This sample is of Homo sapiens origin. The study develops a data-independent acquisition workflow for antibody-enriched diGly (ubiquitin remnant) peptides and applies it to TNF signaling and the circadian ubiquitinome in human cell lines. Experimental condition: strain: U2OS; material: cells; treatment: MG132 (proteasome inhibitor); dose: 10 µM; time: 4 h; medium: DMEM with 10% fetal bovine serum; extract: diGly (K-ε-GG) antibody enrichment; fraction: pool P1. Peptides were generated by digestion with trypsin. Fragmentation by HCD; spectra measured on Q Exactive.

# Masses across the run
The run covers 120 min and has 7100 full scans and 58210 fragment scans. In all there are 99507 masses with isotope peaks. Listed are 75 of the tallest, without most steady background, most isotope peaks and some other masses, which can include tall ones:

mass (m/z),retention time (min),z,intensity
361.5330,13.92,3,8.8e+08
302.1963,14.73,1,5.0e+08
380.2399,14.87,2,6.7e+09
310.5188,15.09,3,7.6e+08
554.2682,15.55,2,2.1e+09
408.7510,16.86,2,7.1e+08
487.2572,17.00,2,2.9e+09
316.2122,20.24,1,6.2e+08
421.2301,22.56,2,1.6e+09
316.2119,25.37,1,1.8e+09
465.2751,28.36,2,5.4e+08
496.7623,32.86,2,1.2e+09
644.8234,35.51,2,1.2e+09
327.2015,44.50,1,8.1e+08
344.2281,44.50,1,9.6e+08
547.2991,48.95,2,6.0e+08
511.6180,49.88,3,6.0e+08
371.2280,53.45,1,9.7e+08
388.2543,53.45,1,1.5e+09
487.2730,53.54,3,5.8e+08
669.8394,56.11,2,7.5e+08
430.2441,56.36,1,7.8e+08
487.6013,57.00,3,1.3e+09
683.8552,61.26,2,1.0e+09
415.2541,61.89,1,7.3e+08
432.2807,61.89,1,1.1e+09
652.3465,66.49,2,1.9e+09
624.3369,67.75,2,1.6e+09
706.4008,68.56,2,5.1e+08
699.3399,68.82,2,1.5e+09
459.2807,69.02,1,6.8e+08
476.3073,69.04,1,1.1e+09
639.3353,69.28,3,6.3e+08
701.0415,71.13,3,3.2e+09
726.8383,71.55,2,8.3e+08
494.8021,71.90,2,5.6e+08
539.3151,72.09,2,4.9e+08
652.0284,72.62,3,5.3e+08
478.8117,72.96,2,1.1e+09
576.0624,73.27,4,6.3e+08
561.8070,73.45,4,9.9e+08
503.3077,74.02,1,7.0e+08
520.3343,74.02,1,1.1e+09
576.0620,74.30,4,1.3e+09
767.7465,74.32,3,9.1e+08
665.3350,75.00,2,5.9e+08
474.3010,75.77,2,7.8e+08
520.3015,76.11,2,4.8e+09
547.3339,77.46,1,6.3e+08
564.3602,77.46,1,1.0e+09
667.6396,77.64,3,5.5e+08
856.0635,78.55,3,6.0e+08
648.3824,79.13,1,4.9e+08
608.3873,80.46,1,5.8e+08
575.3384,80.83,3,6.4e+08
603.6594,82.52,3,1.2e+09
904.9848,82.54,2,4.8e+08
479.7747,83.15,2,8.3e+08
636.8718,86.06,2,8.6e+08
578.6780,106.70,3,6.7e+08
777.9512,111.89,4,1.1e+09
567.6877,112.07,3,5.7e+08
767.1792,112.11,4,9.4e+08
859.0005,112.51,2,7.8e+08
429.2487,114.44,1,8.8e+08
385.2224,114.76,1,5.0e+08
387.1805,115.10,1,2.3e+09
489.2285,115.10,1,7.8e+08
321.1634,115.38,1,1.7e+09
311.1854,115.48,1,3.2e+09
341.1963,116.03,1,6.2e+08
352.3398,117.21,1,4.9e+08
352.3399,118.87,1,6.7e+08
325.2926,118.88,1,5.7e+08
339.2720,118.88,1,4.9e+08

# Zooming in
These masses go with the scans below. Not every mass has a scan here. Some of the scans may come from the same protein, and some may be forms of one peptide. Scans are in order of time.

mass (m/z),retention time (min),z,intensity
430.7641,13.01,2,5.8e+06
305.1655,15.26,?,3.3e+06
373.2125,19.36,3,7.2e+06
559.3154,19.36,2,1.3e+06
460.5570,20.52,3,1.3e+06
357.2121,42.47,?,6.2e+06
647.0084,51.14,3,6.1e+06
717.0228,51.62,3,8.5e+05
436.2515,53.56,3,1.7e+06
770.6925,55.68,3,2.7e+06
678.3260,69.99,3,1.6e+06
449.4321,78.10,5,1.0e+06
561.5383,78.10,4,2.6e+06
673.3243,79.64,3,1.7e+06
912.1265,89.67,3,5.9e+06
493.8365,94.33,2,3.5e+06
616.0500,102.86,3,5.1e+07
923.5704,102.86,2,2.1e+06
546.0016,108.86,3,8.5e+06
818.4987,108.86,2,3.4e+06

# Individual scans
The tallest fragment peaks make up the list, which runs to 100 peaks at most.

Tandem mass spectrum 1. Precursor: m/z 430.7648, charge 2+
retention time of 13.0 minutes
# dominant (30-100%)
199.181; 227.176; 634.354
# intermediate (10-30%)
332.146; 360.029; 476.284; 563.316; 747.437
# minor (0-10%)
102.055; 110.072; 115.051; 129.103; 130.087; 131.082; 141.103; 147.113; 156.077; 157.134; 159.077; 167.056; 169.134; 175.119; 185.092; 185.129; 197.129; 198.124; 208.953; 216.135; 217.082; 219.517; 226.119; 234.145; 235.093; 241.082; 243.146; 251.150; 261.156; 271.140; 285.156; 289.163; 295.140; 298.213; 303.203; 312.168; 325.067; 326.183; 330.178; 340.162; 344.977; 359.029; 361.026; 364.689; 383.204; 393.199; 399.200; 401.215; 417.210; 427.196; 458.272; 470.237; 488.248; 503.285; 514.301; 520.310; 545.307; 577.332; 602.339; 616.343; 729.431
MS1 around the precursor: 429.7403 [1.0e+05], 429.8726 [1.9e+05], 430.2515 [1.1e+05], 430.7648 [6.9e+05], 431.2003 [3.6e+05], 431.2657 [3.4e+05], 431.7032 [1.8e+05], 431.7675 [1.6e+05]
Ions assigned: [(147.113, "y1+"), (234.145, "y2+"), (476.284, "y3+"), (563.316, "y4+"), (634.354, "y5+"), (747.437, "y6+"), (227.176, "b2+"), (298.213, "b3+"), (129.103, "y1-H2O+"), (130.087, "y1-NH3+"), (216.135, "y2-H2O+"), (458.272, "y3-H2O+"), (545.307, "y4-H2O+"), (616.343, "y5-H2O+"), (729.431, "y6-H2O+"), (199.181, "a2+"), (131.082, "int. AS-CO"), (157.134, "int. LA-CO"), (159.077, "int. AS"), (185.129, "int. LA"), (312.168, "int. SK(gg)-H2O"), (330.178, "int. SK(gg)"), (383.204, "int. ASK(gg)-H2O"), (399.200, "int. SK(gg)S-H2O"), (401.215, "int. ASK(gg)"), (417.210, "int. SK(gg)S"), (488.248, "int. ASK(gg)S"), (514.301, "int. LASK(gg)")]
Interpretation: LLASK(gg)SK
Confidence: 0.99
Protein: Protein fem-1 homolog C (FEM1C, Q96JP0) (or a close relative)

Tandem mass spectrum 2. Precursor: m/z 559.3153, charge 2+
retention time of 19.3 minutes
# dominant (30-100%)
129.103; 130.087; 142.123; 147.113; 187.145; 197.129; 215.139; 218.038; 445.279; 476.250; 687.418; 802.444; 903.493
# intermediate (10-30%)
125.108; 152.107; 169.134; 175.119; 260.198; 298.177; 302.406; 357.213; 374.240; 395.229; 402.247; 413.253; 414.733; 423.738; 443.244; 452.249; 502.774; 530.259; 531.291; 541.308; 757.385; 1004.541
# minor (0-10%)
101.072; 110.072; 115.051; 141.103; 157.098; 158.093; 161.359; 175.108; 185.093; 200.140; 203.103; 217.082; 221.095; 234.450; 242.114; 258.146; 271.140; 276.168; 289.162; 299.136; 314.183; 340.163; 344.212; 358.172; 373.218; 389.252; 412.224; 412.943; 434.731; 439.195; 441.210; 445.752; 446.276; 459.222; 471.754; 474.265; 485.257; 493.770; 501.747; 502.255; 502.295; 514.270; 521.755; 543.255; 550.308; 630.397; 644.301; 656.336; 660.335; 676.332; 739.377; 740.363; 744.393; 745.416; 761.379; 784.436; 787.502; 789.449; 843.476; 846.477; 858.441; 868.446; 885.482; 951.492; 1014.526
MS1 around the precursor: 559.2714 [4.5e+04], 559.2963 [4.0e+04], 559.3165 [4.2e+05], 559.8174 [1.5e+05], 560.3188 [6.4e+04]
Ions assigned: [(147.113, "y1+"), (260.198, "y2+"), (374.240, "y3+"), (445.279, "y4+"), (687.418, "y5+"), (344.212, "y5++"), (802.444, "y6+"), (903.493, "y7+"), (452.249, "y7++"), (1004.541, "y8+"), (502.774, "y8++"), (215.139, "b2+"), (744.393, "b6+"), (858.441, "b7+"), (129.103, "y1-H2O+"), (130.087, "y1-NH3+"), (357.213, "y3-NH3+"), (784.436, "y6-H2O+"), (885.482, "y7-H2O+"), (443.244, "y7-H2O++"), (493.770, "y8-H2O++"), (197.129, "b2-H2O+"), (298.177, "b3-H2O+"), (187.145, "a2+"), (550.308, "precursor-H2O++"), (175.108, "int. TT-CO"), (185.093, "int. TT-H2O"), (203.103, "int. TT"), (217.082, "int. TD"), (314.183, "int. K(gg)A"), (358.172, "int. DK(gg)"), (441.210, "int. TDK(gg)-H2O"), (459.222, "int. TDK(gg)"), (530.259, "int. TDK(gg)A"), (541.308, "int. K(gg)ANI"), (543.255, "int. DK(gg)AN")]
Interpretation: LTTDK(gg)ANIK
Confidence: 0.99
Protein: Syntaxin-binding protein 2 (STXBP2, Q15833)

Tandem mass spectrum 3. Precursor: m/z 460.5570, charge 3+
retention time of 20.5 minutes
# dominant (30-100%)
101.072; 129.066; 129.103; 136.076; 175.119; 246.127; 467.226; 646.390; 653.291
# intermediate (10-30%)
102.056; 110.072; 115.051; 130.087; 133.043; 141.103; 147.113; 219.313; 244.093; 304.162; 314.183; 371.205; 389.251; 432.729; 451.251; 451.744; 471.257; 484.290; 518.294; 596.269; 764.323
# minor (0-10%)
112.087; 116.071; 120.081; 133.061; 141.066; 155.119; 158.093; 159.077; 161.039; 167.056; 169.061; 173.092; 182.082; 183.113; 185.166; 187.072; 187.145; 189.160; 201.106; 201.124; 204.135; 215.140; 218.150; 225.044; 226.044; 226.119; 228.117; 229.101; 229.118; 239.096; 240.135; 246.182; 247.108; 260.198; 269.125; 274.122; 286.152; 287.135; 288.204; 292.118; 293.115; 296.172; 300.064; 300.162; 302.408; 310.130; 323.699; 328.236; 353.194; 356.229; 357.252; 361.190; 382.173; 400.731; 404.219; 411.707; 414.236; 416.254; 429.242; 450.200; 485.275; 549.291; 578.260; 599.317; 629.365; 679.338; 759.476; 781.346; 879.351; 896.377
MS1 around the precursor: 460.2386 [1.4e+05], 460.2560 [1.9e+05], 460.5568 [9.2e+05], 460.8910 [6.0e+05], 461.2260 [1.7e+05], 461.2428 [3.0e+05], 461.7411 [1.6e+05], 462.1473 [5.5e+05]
Ions assigned: [(175.119, "y1+"), (304.162, "y2+"), (467.226, "y3+"), (596.269, "y4+"), (653.291, "y5+"), (781.346, "y6+"), (896.377, "y7+"), (129.066, "b2+"), (371.205, "b3+"), (484.290, "b4+"), (599.317, "b5+"), (300.162, "b5++"), (158.093, "y1-NH3+"), (286.152, "y2-H2O+"), (287.135, "y2-NH3+"), (450.200, "y3-NH3+"), (578.260, "y4-H2O+"), (764.323, "y6-NH3+"), (382.173, "y6-H2O++"), (879.351, "y7-NH3+"), (353.194, "b3-H2O+"), (101.072, "a2+"), (471.257, "int. K(gg)LD"), (102.056, "imm(E)"), (112.087, "imm(R-NH3)"), (136.076, "imm(Y)")]
Interpretation: GAK(gg)LDQGEYER
Confidence: 0.99
Protein: Ankyrin repeat and IBR domain-containing protein 1 (ANKIB1, Q9P2G1)

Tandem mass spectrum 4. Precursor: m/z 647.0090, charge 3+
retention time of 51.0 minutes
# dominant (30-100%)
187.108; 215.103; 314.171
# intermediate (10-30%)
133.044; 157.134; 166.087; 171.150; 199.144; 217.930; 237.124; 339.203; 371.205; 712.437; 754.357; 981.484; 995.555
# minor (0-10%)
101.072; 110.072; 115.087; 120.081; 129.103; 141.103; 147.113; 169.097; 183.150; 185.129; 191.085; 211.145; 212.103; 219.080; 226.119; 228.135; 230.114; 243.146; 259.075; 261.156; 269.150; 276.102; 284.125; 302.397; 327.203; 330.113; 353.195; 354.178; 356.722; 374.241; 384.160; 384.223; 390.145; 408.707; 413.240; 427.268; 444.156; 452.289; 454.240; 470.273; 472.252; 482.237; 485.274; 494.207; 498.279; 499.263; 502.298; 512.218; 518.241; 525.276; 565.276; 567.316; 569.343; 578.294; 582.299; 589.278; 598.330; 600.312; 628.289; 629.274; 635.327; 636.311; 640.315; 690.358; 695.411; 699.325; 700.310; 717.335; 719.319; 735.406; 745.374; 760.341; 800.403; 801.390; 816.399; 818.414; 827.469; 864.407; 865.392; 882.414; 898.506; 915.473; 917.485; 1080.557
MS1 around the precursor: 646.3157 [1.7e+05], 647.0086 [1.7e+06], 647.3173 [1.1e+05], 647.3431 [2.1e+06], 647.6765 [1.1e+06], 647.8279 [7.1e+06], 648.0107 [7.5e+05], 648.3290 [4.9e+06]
Ions assigned: [(147.113, "y1+"), (261.156, "y2+"), (374.241, "y3+"), (502.298, "y4+"), (712.437, "y6+"), (356.722, "y6++"), (827.469, "y7+"), (898.506, "y8+"), (995.555, "y9+"), (498.279, "y9++"), (578.294, "y10++"), (185.129, "b2+"), (427.268, "b3+"), (129.103, "y1-H2O+"), (243.146, "y2-H2O+"), (485.274, "y4-NH3+"), (695.411, "y6-NH3+"), (157.134, "a2+"), (101.072, "imm(Q)"), (133.044, "imm(C(cam))")]
Interpretation: AIK(gg)QTQC(cam)PADPLQLNK
Confidence: 0.99
Protein: Protein fem-1 homolog C (FEM1C, Q96JP0)

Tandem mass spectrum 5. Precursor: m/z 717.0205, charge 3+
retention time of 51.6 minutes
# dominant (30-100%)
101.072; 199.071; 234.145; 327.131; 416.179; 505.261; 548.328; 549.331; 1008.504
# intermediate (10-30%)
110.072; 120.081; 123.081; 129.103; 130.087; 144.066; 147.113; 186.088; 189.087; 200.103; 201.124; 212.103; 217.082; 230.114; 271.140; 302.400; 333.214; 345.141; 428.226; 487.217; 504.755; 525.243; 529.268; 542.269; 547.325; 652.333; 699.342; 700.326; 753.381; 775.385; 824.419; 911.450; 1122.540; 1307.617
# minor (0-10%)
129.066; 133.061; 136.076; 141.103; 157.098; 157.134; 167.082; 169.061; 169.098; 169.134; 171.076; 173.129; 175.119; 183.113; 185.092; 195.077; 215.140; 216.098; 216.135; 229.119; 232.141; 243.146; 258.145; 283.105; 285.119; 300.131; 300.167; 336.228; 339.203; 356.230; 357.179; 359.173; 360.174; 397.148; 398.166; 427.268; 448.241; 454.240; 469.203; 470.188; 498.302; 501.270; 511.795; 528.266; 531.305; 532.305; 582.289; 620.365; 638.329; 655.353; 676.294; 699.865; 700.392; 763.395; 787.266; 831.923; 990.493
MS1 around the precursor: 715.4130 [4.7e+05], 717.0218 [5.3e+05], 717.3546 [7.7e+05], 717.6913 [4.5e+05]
Ions assigned: [(147.113, "y1+"), (234.145, "y2+"), (333.214, "y3+"), (448.241, "y4+"), (505.261, "y5+"), (652.333, "y6+"), (753.381, "y7+"), (824.419, "y8+"), (911.450, "y9+"), (1008.504, "y10+"), (504.755, "y10++"), (1122.540, "y11+"), (1307.617, "y13+"), (775.385, "y14++"), (831.923, "y15++"), (217.082, "b2+"), (345.141, "b3+"), (416.179, "b4+"), (487.217, "b5+"), (129.103, "y1-H2O+"), (130.087, "y1-NH3+"), (216.135, "y2-H2O+"), (990.493, "y10-H2O+"), (199.071, "b2-H2O+"), (327.131, "b3-H2O+"), (398.166, "b4-H2O+"), (469.203, "b5-H2O+"), (470.188, "b5-NH3+"), (582.289, "b6-H2O+"), (189.087, "a2+"), (157.098, "int. PS-CO"), (167.082, "int. PS-H2O"), (185.092, "int. PS"), (186.088, "int. GQ"), (200.103, "int. QA"), (212.103, "int. NP"), (230.114, "int. TQ"), (271.140, "int. QAA"), (300.131, "int. GQN"), (300.167, "int. K(gg)G"), (356.230, "int. IK(gg)"), (357.179, "int. PSAT"), (427.268, "int. AIK(gg)"), (428.226, "int. K(gg)GQ"), (498.302, "int. AAIK(gg)"), (542.269, "int. K(gg)GQN"), (101.072, "imm(Q)"), (120.081, "imm(F)")]
Interpretation: DTQAAIK(gg)GQNPSATFGDVSK
Confidence: 0.99
Protein: TOX high mobility group box family member 2 (TOX2, Q96NM4)

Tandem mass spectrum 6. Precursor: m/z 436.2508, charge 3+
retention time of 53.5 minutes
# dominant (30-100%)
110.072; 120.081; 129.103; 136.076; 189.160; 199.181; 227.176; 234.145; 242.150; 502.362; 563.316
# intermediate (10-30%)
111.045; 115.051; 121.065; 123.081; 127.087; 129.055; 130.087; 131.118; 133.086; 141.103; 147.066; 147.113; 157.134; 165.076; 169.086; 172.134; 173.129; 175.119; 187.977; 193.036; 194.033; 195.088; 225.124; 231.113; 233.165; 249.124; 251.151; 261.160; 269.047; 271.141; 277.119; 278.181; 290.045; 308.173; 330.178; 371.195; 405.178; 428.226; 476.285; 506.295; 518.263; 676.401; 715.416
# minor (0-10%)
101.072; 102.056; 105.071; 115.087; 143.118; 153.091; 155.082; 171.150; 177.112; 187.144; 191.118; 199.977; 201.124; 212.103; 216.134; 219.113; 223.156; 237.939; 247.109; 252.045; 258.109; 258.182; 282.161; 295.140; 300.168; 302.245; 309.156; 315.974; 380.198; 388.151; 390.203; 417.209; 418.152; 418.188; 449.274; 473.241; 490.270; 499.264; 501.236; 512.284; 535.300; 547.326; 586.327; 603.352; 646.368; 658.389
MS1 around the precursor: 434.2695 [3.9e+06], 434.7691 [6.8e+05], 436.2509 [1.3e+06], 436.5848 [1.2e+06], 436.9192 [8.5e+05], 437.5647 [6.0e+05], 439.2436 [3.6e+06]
Ions assigned: [(147.113, "y1+"), (234.145, "y2+"), (476.285, "y3+"), (563.316, "y4+"), (282.161, "y4++"), (676.401, "y5+"), (242.150, "b2+"), (371.195, "b3+"), (518.263, "b4+"), (129.103, "y1-H2O+"), (130.087, "y1-NH3+"), (216.134, "y2-H2O+"), (658.389, "y5-H2O+"), (225.124, "b2-NH3+"), (501.236, "b4-NH3+"), (490.270, "a4+"), (390.203, "int. EFL"), (405.178, "int. QEF"), (417.209, "int. SK(gg)S"), (101.072, "imm(Q)"), (102.056, "imm(E)"), (120.081, "imm(F)")]
Interpretation: LQEFLLSK(gg)SK
Confidence: 0.99
Protein: Histone deacetylase 5 (HDAC5, Q9UQL6)

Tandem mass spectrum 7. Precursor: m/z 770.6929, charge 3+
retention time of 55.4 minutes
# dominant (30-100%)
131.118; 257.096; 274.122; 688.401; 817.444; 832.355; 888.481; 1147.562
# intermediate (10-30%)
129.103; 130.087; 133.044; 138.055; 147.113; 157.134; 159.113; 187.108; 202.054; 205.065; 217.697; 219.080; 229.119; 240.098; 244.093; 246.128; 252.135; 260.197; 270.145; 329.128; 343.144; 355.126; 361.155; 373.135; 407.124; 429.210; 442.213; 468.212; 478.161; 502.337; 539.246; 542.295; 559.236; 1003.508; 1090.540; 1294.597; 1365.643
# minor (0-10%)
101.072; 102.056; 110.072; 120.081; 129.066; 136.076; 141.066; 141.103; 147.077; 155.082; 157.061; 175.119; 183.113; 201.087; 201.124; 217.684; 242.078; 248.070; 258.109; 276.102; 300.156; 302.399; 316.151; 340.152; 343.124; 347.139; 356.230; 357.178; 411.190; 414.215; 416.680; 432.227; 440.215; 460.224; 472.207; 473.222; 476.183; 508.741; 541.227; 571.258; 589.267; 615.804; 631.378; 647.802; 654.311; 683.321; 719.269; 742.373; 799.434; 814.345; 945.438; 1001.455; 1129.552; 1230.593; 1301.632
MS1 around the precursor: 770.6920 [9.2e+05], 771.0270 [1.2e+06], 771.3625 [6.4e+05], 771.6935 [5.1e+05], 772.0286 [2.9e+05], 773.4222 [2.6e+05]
Ions assigned: [(147.113, "y1+"), (260.197, "y2+"), (502.337, "y3+"), (631.378, "y4+"), (688.401, "y5+"), (817.444, "y6+"), (888.481, "y7+"), (1003.508, "y8+"), (1090.540, "y9+"), (1147.562, "y10+"), (1294.597, "y11+"), (647.802, "y11++"), (1365.643, "y12+"), (683.321, "y12++"), (274.122, "b2+"), (361.155, "b3+"), (460.224, "b4+"), (589.267, "b5+"), (832.355, "b7+"), (945.438, "b8+"), (129.103, "y1-H2O+"), (130.087, "y1-NH3+"), (799.434, "y6-H2O+"), (1129.552, "y10-H2O+"), (1230.593, "y11-CH4SO+"), (615.804, "y11-CH4SO++"), (1301.632, "y12-CH4SO+"), (343.144, "b3-H2O+"), (442.213, "b4-H2O+"), (571.258, "b5-H2O+"), (814.345, "b7-H2O+"), (246.128, "a2+"), (432.227, "a4+"), (159.113, "int. SV-CO"), (187.108, "int. SV"), (201.087, "int. AE"), (201.124, "int. VE-CO"), (205.065, "int. M(ox)G"), (219.080, "int. AM(ox)"), (229.119, "int. VE"), (240.098, "int. EQ-H2O"), (244.093, "int. QD"), (248.070, "int. C(cam)S"), (258.109, "int. EQ"), (276.102, "int. AM(ox)G"), (300.156, "int. DLA"), (316.151, "int. SVE"), (329.128, "int. C(cam)SV-H2O"), (347.139, "int. C(cam)SV"), (355.126, "int. EQD-H2O"), (356.230, "int. K(gg)I"), (357.178, "int. VEQ"), (373.135, "int. EQD"), (407.124, "int. M(ox)GSD"), (429.210, "int. GEK(gg)"), (472.207, "int. VEQD"), (476.183, "int. C(cam)SVE"), (542.295, "int. GEK(gg)I"), (101.072, "imm(Q)"), (102.056, "imm(E)"), (133.044, "imm(C(cam))")]
Interpretation: LC(cam)SVEQDLAM(ox)GSDAEGEK(gg)IK
Confidence: 0.99
Protein: Syntaxin-binding protein 2 (STXBP2, Q15833)

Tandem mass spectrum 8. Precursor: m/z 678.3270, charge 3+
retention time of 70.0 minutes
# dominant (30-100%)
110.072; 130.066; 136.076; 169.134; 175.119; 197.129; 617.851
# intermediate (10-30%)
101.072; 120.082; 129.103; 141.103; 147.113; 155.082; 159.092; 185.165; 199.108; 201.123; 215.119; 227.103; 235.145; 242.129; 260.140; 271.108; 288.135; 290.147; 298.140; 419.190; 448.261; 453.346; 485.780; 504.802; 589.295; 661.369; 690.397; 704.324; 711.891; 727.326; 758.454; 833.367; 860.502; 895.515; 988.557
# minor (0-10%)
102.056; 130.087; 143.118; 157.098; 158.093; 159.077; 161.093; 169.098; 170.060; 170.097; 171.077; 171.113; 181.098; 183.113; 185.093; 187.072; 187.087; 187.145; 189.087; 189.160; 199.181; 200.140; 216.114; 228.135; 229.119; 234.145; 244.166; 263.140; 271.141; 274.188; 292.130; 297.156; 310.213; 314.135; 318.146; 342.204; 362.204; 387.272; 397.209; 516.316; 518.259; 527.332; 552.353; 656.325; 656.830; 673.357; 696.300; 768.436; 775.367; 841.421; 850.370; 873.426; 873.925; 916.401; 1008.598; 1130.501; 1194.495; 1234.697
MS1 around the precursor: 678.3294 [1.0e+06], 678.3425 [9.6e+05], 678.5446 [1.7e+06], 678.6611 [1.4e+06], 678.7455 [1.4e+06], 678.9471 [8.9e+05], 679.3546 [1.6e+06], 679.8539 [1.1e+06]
Ions assigned: [(175.119, "y1+"), (290.147, "y2+"), (419.190, "y3+"), (518.259, "y4+"), (589.295, "y5+"), (704.324, "y6+"), (833.367, "y7+"), (1194.495, "y10+"), (775.367, "y12++"), (873.426, "y14++"), (288.135, "b2+"), (158.093, "y1-NH3+"), (916.401, "y8-CH4SO+"), (1130.501, "y10-CH4SO+"), (841.421, "y14-CH4SO++"), (656.325, "b10-H2O++"), (260.140, "a2+"), (102.056, "imm(E)"), (159.092, "imm(W)"), (656.830, "b10-H2O++ M+1"), (873.925, "y14++ M+1")]
Interpretation: WTPVIK(gg)DVM(ox)EDAVEDR
Confidence: 0.99
Protein: Syntaxin-binding protein 2 (STXBP2, Q15833)

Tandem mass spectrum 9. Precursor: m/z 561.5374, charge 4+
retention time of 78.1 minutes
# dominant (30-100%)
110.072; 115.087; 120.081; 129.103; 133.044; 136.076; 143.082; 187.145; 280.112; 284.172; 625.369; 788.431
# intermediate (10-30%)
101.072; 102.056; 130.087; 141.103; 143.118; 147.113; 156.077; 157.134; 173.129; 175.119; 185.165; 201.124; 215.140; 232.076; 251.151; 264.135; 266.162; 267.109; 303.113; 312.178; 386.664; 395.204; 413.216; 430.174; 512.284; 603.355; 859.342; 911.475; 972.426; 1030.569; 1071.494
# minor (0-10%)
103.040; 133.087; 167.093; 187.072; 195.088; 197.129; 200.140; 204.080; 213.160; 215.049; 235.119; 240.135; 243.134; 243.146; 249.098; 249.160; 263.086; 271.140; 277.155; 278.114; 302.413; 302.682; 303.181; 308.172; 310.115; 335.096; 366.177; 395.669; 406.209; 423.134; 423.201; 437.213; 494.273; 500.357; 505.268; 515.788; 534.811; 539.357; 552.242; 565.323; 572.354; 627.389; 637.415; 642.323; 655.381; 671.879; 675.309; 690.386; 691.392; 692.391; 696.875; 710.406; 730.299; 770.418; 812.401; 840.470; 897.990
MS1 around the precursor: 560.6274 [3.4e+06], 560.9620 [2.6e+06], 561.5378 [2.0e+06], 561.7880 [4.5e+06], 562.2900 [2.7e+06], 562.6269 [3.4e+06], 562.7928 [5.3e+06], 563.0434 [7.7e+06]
Ions assigned: [(147.113, "y1+"), (284.172, "y2+"), (413.216, "y3+"), (512.284, "y4+"), (625.369, "y5+"), (788.431, "y6+"), (1030.569, "y7+"), (515.788, "y7++"), (565.323, "y8++"), (143.082, "b2+"), (303.113, "b3+"), (129.103, "y1-H2O+"), (130.087, "y1-NH3+"), (266.162, "y2-H2O+"), (395.204, "y3-H2O+"), (494.273, "y4-H2O+"), (770.418, "y6-H2O+"), (115.087, "a2+"), (167.093, "int. GH-CO"), (185.165, "int. IV-CO"), (195.088, "int. GH"), (204.080, "int. AC(cam)-CO"), (213.160, "int. IV"), (215.140, "int. LE-CO"), (232.076, "int. AC(cam)"), (243.134, "int. LE"), (249.098, "int. EH-H2O"), (249.160, "int. YL-CO"), (251.151, "int. HL"), (267.109, "int. EH"), (277.155, "int. YL"), (308.172, "int. GHL"), (310.115, "int. DGH"), (366.177, "int. VEH"), (406.209, "int. K(gg)Y"), (423.134, "int. C(cam)FD"), (423.201, "int. DGHL"), (437.213, "int. GHLE"), (505.268, "int. YLVE"), (102.056, "imm(E)"), (110.072, "imm(H)"), (120.081, "imm(F)"), (133.044, "imm(C(cam))"), (136.076, "imm(Y)")]
Interpretation: AAC(cam)FDGHLEIVK(gg)YLVEHK
Confidence: 0.99
Protein: Protein fem-1 homolog C (FEM1C, Q96JP0)

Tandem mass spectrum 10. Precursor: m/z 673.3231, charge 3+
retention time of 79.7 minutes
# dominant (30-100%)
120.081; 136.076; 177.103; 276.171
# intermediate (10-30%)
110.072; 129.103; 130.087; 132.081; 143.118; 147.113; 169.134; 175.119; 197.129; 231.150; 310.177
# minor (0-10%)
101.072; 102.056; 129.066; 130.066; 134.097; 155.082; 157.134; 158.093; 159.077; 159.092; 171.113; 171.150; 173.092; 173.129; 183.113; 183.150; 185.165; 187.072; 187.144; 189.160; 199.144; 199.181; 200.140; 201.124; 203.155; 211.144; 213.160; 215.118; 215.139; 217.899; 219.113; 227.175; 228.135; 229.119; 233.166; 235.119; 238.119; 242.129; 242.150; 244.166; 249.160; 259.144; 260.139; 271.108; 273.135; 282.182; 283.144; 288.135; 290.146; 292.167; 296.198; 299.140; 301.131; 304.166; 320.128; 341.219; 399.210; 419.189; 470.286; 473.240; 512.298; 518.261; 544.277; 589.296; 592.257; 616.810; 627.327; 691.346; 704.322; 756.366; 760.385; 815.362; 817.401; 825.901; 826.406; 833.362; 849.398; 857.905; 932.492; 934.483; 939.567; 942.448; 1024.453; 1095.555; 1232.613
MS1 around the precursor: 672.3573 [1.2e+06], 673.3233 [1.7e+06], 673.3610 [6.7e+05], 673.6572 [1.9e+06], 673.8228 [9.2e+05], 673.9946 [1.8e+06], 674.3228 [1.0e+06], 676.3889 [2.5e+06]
Ions assigned: [(175.119, "y1+"), (290.146, "y2+"), (419.189, "y3+"), (518.261, "y4+"), (589.296, "y5+"), (704.322, "y6+"), (833.362, "y7+"), (288.135, "b2+"), (158.093, "y1-NH3+"), (815.362, "y7-H2O+"), (260.139, "a2+"), (102.056, "imm(E)"), (159.092, "imm(W)")]
Interpretation: WTPVIK(gg)DVMEDAVEDR at M+1
Confidence: 0.70
Protein: Syntaxin-binding protein 2 (STXBP2, Q15833), if the peptide is right

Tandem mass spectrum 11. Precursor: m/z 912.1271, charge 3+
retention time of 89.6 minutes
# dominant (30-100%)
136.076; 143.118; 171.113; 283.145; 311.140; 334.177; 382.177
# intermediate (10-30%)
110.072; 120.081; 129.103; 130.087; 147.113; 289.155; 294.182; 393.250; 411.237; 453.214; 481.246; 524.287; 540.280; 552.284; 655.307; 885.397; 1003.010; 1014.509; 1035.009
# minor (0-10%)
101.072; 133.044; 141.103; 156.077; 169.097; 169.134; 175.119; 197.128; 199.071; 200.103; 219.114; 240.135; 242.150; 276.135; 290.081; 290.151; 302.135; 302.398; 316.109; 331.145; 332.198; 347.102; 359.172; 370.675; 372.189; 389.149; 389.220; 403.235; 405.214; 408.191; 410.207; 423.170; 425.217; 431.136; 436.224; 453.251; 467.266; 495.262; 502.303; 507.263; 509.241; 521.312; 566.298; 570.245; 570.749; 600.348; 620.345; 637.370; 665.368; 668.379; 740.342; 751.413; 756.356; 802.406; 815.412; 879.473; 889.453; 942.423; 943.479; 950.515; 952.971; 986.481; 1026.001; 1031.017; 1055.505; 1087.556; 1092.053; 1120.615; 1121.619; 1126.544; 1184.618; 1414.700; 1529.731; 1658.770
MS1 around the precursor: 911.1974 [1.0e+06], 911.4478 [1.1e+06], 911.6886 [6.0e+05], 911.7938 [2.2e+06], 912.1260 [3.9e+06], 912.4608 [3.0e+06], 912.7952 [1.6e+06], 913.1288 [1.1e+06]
Ions assigned: none made
Interpretation: none found

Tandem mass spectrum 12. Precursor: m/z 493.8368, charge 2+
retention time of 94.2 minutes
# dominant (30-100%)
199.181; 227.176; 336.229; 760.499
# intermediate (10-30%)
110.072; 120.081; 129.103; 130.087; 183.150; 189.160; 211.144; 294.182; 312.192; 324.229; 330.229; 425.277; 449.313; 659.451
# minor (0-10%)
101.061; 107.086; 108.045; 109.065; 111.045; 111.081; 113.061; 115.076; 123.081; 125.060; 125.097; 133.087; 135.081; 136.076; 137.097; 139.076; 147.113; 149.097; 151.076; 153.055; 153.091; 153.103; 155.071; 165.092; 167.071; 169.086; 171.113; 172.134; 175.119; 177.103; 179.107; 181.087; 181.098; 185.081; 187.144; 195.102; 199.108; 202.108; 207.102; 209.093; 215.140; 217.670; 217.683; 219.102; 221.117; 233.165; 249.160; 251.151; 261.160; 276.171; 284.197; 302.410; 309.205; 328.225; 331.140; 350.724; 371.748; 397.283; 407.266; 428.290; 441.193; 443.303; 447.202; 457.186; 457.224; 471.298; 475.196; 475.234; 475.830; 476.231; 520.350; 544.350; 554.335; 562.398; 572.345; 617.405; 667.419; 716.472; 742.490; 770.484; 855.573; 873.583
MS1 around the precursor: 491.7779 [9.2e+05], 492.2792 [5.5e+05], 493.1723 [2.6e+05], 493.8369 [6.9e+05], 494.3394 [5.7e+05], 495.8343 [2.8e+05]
Ions assigned: none made
Interpretation: not identified

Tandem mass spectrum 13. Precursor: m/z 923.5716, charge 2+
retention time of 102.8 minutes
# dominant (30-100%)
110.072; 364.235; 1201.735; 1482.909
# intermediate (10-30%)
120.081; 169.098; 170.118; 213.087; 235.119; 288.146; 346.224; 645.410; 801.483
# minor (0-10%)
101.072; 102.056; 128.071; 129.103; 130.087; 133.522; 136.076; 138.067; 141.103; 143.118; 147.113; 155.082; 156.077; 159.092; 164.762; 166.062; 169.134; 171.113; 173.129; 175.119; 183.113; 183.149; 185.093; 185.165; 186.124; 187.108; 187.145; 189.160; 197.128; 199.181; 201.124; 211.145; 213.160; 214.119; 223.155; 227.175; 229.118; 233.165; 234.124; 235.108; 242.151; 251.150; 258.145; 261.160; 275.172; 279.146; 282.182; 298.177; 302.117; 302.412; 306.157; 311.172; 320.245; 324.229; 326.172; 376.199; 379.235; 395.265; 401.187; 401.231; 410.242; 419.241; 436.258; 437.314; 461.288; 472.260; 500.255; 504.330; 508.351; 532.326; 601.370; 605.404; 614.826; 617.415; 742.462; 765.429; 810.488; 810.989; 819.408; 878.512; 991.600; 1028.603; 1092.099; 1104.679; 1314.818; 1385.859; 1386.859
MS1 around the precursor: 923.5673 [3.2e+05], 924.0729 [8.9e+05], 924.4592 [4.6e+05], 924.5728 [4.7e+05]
Ions assigned: [(175.119, "y1+"), (765.429, "y7+"), (878.512, "y8+"), (991.600, "y9+"), (1104.679, "y10+"), (1201.735, "y11+"), (601.370, "y11++"), (1314.818, "y12+"), (1385.859, "y13+"), (1482.909, "y14+"), (810.488, "y15++"), (227.175, "b2+"), (364.235, "b3+"), (461.288, "b4+"), (532.326, "b5+"), (645.410, "b6+"), (742.462, "b7+"), (801.483, "y15-H2O++"), (346.224, "b3-H2O+"), (199.181, "a2+"), (504.330, "a5+"), (617.415, "a6+"), (141.103, "int. PA-CO"), (143.118, "int. LG-CO"), (169.098, "int. PA"), (171.113, "int. LG"), (183.149, "int. LP-CO"), (211.145, "int. LP"), (223.155, "int. LH-CO"), (235.119, "int. HP"), (242.151, "int. LGA"), (251.150, "int. LH"), (282.182, "int. PAL"), (306.157, "int. HPA"), (324.229, "int. LPL"), (379.235, "int. PALP"), (395.265, "int. ALPL"), (419.241, "int. LHPA"), (437.314, "int. LPLL"), (605.404, "int. PALPLL"), (110.072, "imm(H)"), (120.081, "imm(F)"), (810.989, "y15++ M+1"), (1386.859, "y13+ M+1")]
Interpretation: LLHPALPLLLGATLTFR
Confidence: 0.99
Protein: TLC domain-containing protein 1 (TLCD1, Q96CP7)

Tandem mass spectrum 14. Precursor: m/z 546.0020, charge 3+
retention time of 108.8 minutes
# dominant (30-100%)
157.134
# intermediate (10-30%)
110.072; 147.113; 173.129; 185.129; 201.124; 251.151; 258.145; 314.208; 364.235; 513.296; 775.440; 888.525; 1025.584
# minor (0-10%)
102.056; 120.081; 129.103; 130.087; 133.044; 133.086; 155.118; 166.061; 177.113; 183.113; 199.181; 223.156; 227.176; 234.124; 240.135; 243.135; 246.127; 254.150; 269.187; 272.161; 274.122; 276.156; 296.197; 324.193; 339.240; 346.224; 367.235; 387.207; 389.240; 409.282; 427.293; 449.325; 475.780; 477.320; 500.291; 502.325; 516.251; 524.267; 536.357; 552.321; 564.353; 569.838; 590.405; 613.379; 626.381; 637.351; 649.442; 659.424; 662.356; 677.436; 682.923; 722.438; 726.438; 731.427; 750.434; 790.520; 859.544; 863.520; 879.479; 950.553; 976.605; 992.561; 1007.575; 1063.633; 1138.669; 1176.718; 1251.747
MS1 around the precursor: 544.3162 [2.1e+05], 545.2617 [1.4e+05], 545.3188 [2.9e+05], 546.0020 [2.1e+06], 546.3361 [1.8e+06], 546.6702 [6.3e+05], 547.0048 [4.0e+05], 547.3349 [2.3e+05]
Ions assigned: [(147.113, "y1+"), (276.156, "y2+"), (389.240, "y3+"), (502.325, "y4+"), (662.356, "y5+"), (775.440, "y6+"), (888.525, "y7+"), (1025.584, "y8+"), (513.296, "y8++"), (1138.669, "y9+"), (569.838, "y9++"), (1251.747, "y10+"), (626.381, "y10++"), (682.923, "y11++"), (726.438, "y12++"), (185.129, "b2+"), (272.161, "b3+"), (129.103, "y1-H2O+"), (130.087, "y1-NH3+"), (258.145, "y2-H2O+"), (1007.575, "y8-H2O+"), (254.150, "b3-H2O+"), (367.235, "b4-H2O+"), (157.134, "a2+"), (173.129, "int. LS-CO"), (183.113, "int. LS-H2O"), (199.181, "int. II-CO"), (201.124, "int. LS"), (223.156, "int. LH-CO"), (227.176, "int. II"), (243.135, "int. LE"), (246.127, "int. IC(cam)-CO"), (251.151, "int. LH"), (274.122, "int. IC(cam)"), (296.197, "int. LSI-H2O"), (314.208, "int. LSI"), (364.235, "int. ILH"), (387.207, "int. LIC(cam)"), (427.293, "int. LSII"), (477.320, "int. IILH"), (500.291, "int. LIC(cam)L"), (516.251, "int. C(cam)LLE"), (524.267, "int. HLIC(cam)"), (102.056, "imm(E)"), (110.072, "imm(H)"), (133.044, "imm(C(cam))")]
Interpretation: ALSIILHLIC(cam)LLEK
Confidence: 0.99
Protein: Protein fem-1 homolog C (FEM1C, Q96JP0)

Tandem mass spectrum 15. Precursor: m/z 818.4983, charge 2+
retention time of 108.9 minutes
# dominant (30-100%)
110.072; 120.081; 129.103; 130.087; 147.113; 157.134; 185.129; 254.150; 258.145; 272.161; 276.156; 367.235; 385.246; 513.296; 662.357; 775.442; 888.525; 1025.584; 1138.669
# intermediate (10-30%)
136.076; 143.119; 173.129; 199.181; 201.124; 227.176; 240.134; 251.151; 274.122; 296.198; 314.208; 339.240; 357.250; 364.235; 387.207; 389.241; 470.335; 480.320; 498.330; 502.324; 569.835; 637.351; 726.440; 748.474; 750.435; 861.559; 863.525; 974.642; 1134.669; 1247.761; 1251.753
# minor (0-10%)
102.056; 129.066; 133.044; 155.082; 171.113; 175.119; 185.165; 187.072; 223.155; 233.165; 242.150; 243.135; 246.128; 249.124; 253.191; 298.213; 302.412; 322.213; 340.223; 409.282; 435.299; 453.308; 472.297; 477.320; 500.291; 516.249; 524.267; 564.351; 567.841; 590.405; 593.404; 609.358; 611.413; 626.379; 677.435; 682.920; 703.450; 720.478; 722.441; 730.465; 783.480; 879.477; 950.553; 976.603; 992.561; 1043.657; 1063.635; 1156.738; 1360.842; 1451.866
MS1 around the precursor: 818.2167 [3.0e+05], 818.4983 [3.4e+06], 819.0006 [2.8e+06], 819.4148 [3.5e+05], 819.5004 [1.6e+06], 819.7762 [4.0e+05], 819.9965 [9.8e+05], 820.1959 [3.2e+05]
The same neutral mass as scan 14, in a different charge state and at about the same time. Recurring here: scan 14's y8+, y8++, y9+, y9++, y10+, y10++, y11++ and y12++.
Ions assigned: [(147.113, "y1+"), (276.156, "y2+"), (389.241, "y3+"), (502.324, "y4+"), (662.357, "y5+"), (775.442, "y6+"), (888.525, "y7+"), (1025.584, "y8+"), (513.296, "y8++"), (1138.669, "y9+"), (569.835, "y9++"), (1251.753, "y10+"), (626.379, "y10++"), (682.920, "y11++"), (1451.866, "y12+"), (726.440, "y12++"), (185.129, "b2+"), (272.161, "b3+"), (385.246, "b4+"), (498.330, "b5+"), (611.413, "b6+"), (748.474, "b7+"), (861.559, "b8+"), (974.642, "b9+"), (1134.669, "b10+"), (567.841, "b10++"), (1247.761, "b11+"), (1360.842, "b12+"), (129.103, "y1-H2O+"), (130.087, "y1-NH3+"), (258.145, "y2-H2O+"), (254.150, "b3-H2O+"), (367.235, "b4-H2O+"), (480.320, "b5-H2O+"), (593.404, "b6-H2O+"), (730.465, "b7-H2O+"), (157.134, "a2+"), (357.250, "a4+"), (470.335, "a5+"), (720.478, "a7+"), (173.129, "int. LS-CO"), (199.181, "int. II-CO"), (201.124, "int. LS"), (223.155, "int. LH-CO"), (227.176, "int. II"), (243.135, "int. LE"), (246.128, "int. IC(cam)-CO"), (251.151, "int. LH"), (274.122, "int. IC(cam)"), (296.198, "int. LSI-H2O"), (314.208, "int. LSI"), (364.235, "int. ILH"), (387.207, "int. LIC(cam)"), (477.320, "int. IILH"), (500.291, "int. LIC(cam)L"), (516.249, "int. C(cam)LLE"), (524.267, "int. HLIC(cam)"), (102.056, "imm(E)"), (110.072, "imm(H)"), (133.044, "imm(C(cam))")]
Interpretation: ALSIILHLIC(cam)LLEK
Confidence: 0.99
Protein: Protein fem-1 homolog C (FEM1C, Q96JP0)

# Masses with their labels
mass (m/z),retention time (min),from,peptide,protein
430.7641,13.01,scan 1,LLASK(gg)SK,FEM1C (or a close relative)
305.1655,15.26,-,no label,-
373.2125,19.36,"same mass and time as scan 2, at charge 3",LTTDK(gg)ANIK,STXBP2
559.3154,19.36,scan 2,LTTDK(gg)ANIK,STXBP2
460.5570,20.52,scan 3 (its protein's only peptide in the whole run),GAK(gg)LDQGEYER,ANKIB1 (rests on one peptide)
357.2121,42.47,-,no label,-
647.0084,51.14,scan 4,AIK(gg)QTQC(cam)PADPLQLNK,FEM1C
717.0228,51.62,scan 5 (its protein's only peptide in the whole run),DTQAAIK(gg)GQNPSATFGDVSK,TOX2 (rests on one peptide)
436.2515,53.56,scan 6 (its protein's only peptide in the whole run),LQEFLLSK(gg)SK,HDAC5 (rests on one peptide)
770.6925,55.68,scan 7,LC(cam)SVEQDLAM(ox)GSDAEGEK(gg)IK,STXBP2
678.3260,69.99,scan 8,WTPVIK(gg)DVM(ox)EDAVEDR,STXBP2
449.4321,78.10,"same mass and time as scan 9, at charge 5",AAC(cam)FDGHLEIVK(gg)YLVEHK,FEM1C
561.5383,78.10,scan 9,AAC(cam)FDGHLEIVK(gg)YLVEHK,FEM1C
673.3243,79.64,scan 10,WTPVIK(gg)DVMEDAVEDR at M+1 (uncertain),"STXBP2, if the peptide is right"
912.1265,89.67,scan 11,no label,-
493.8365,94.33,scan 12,no label,-
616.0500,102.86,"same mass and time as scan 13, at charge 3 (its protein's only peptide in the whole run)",LLHPALPLLLGATLTFR,TLCD1 (rests on one peptide)
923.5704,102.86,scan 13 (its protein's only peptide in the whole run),LLHPALPLLLGATLTFR,TLCD1 (rests on one peptide)
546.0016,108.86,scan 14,ALSIILHLIC(cam)LLEK,FEM1C
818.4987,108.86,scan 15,ALSIILHLIC(cam)LLEK,FEM1C

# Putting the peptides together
- Scans 1, 4, 9, 14 and 15: 4 peptides of Protein fem-1 homolog C (FEM1C, Q96JP0). These scans cover residues 22-28, 122-139 and 425-454 of its 617 residues. 1 of the peptides could also come from a close relative.
- Scans 2, 7 and 8: 3 peptides of Syntaxin-binding protein 2 (STXBP2, Q15833). These scans cover residues 316-324, 364-383 and 475-490 of its 593 residues. Scan 10 may belong here too.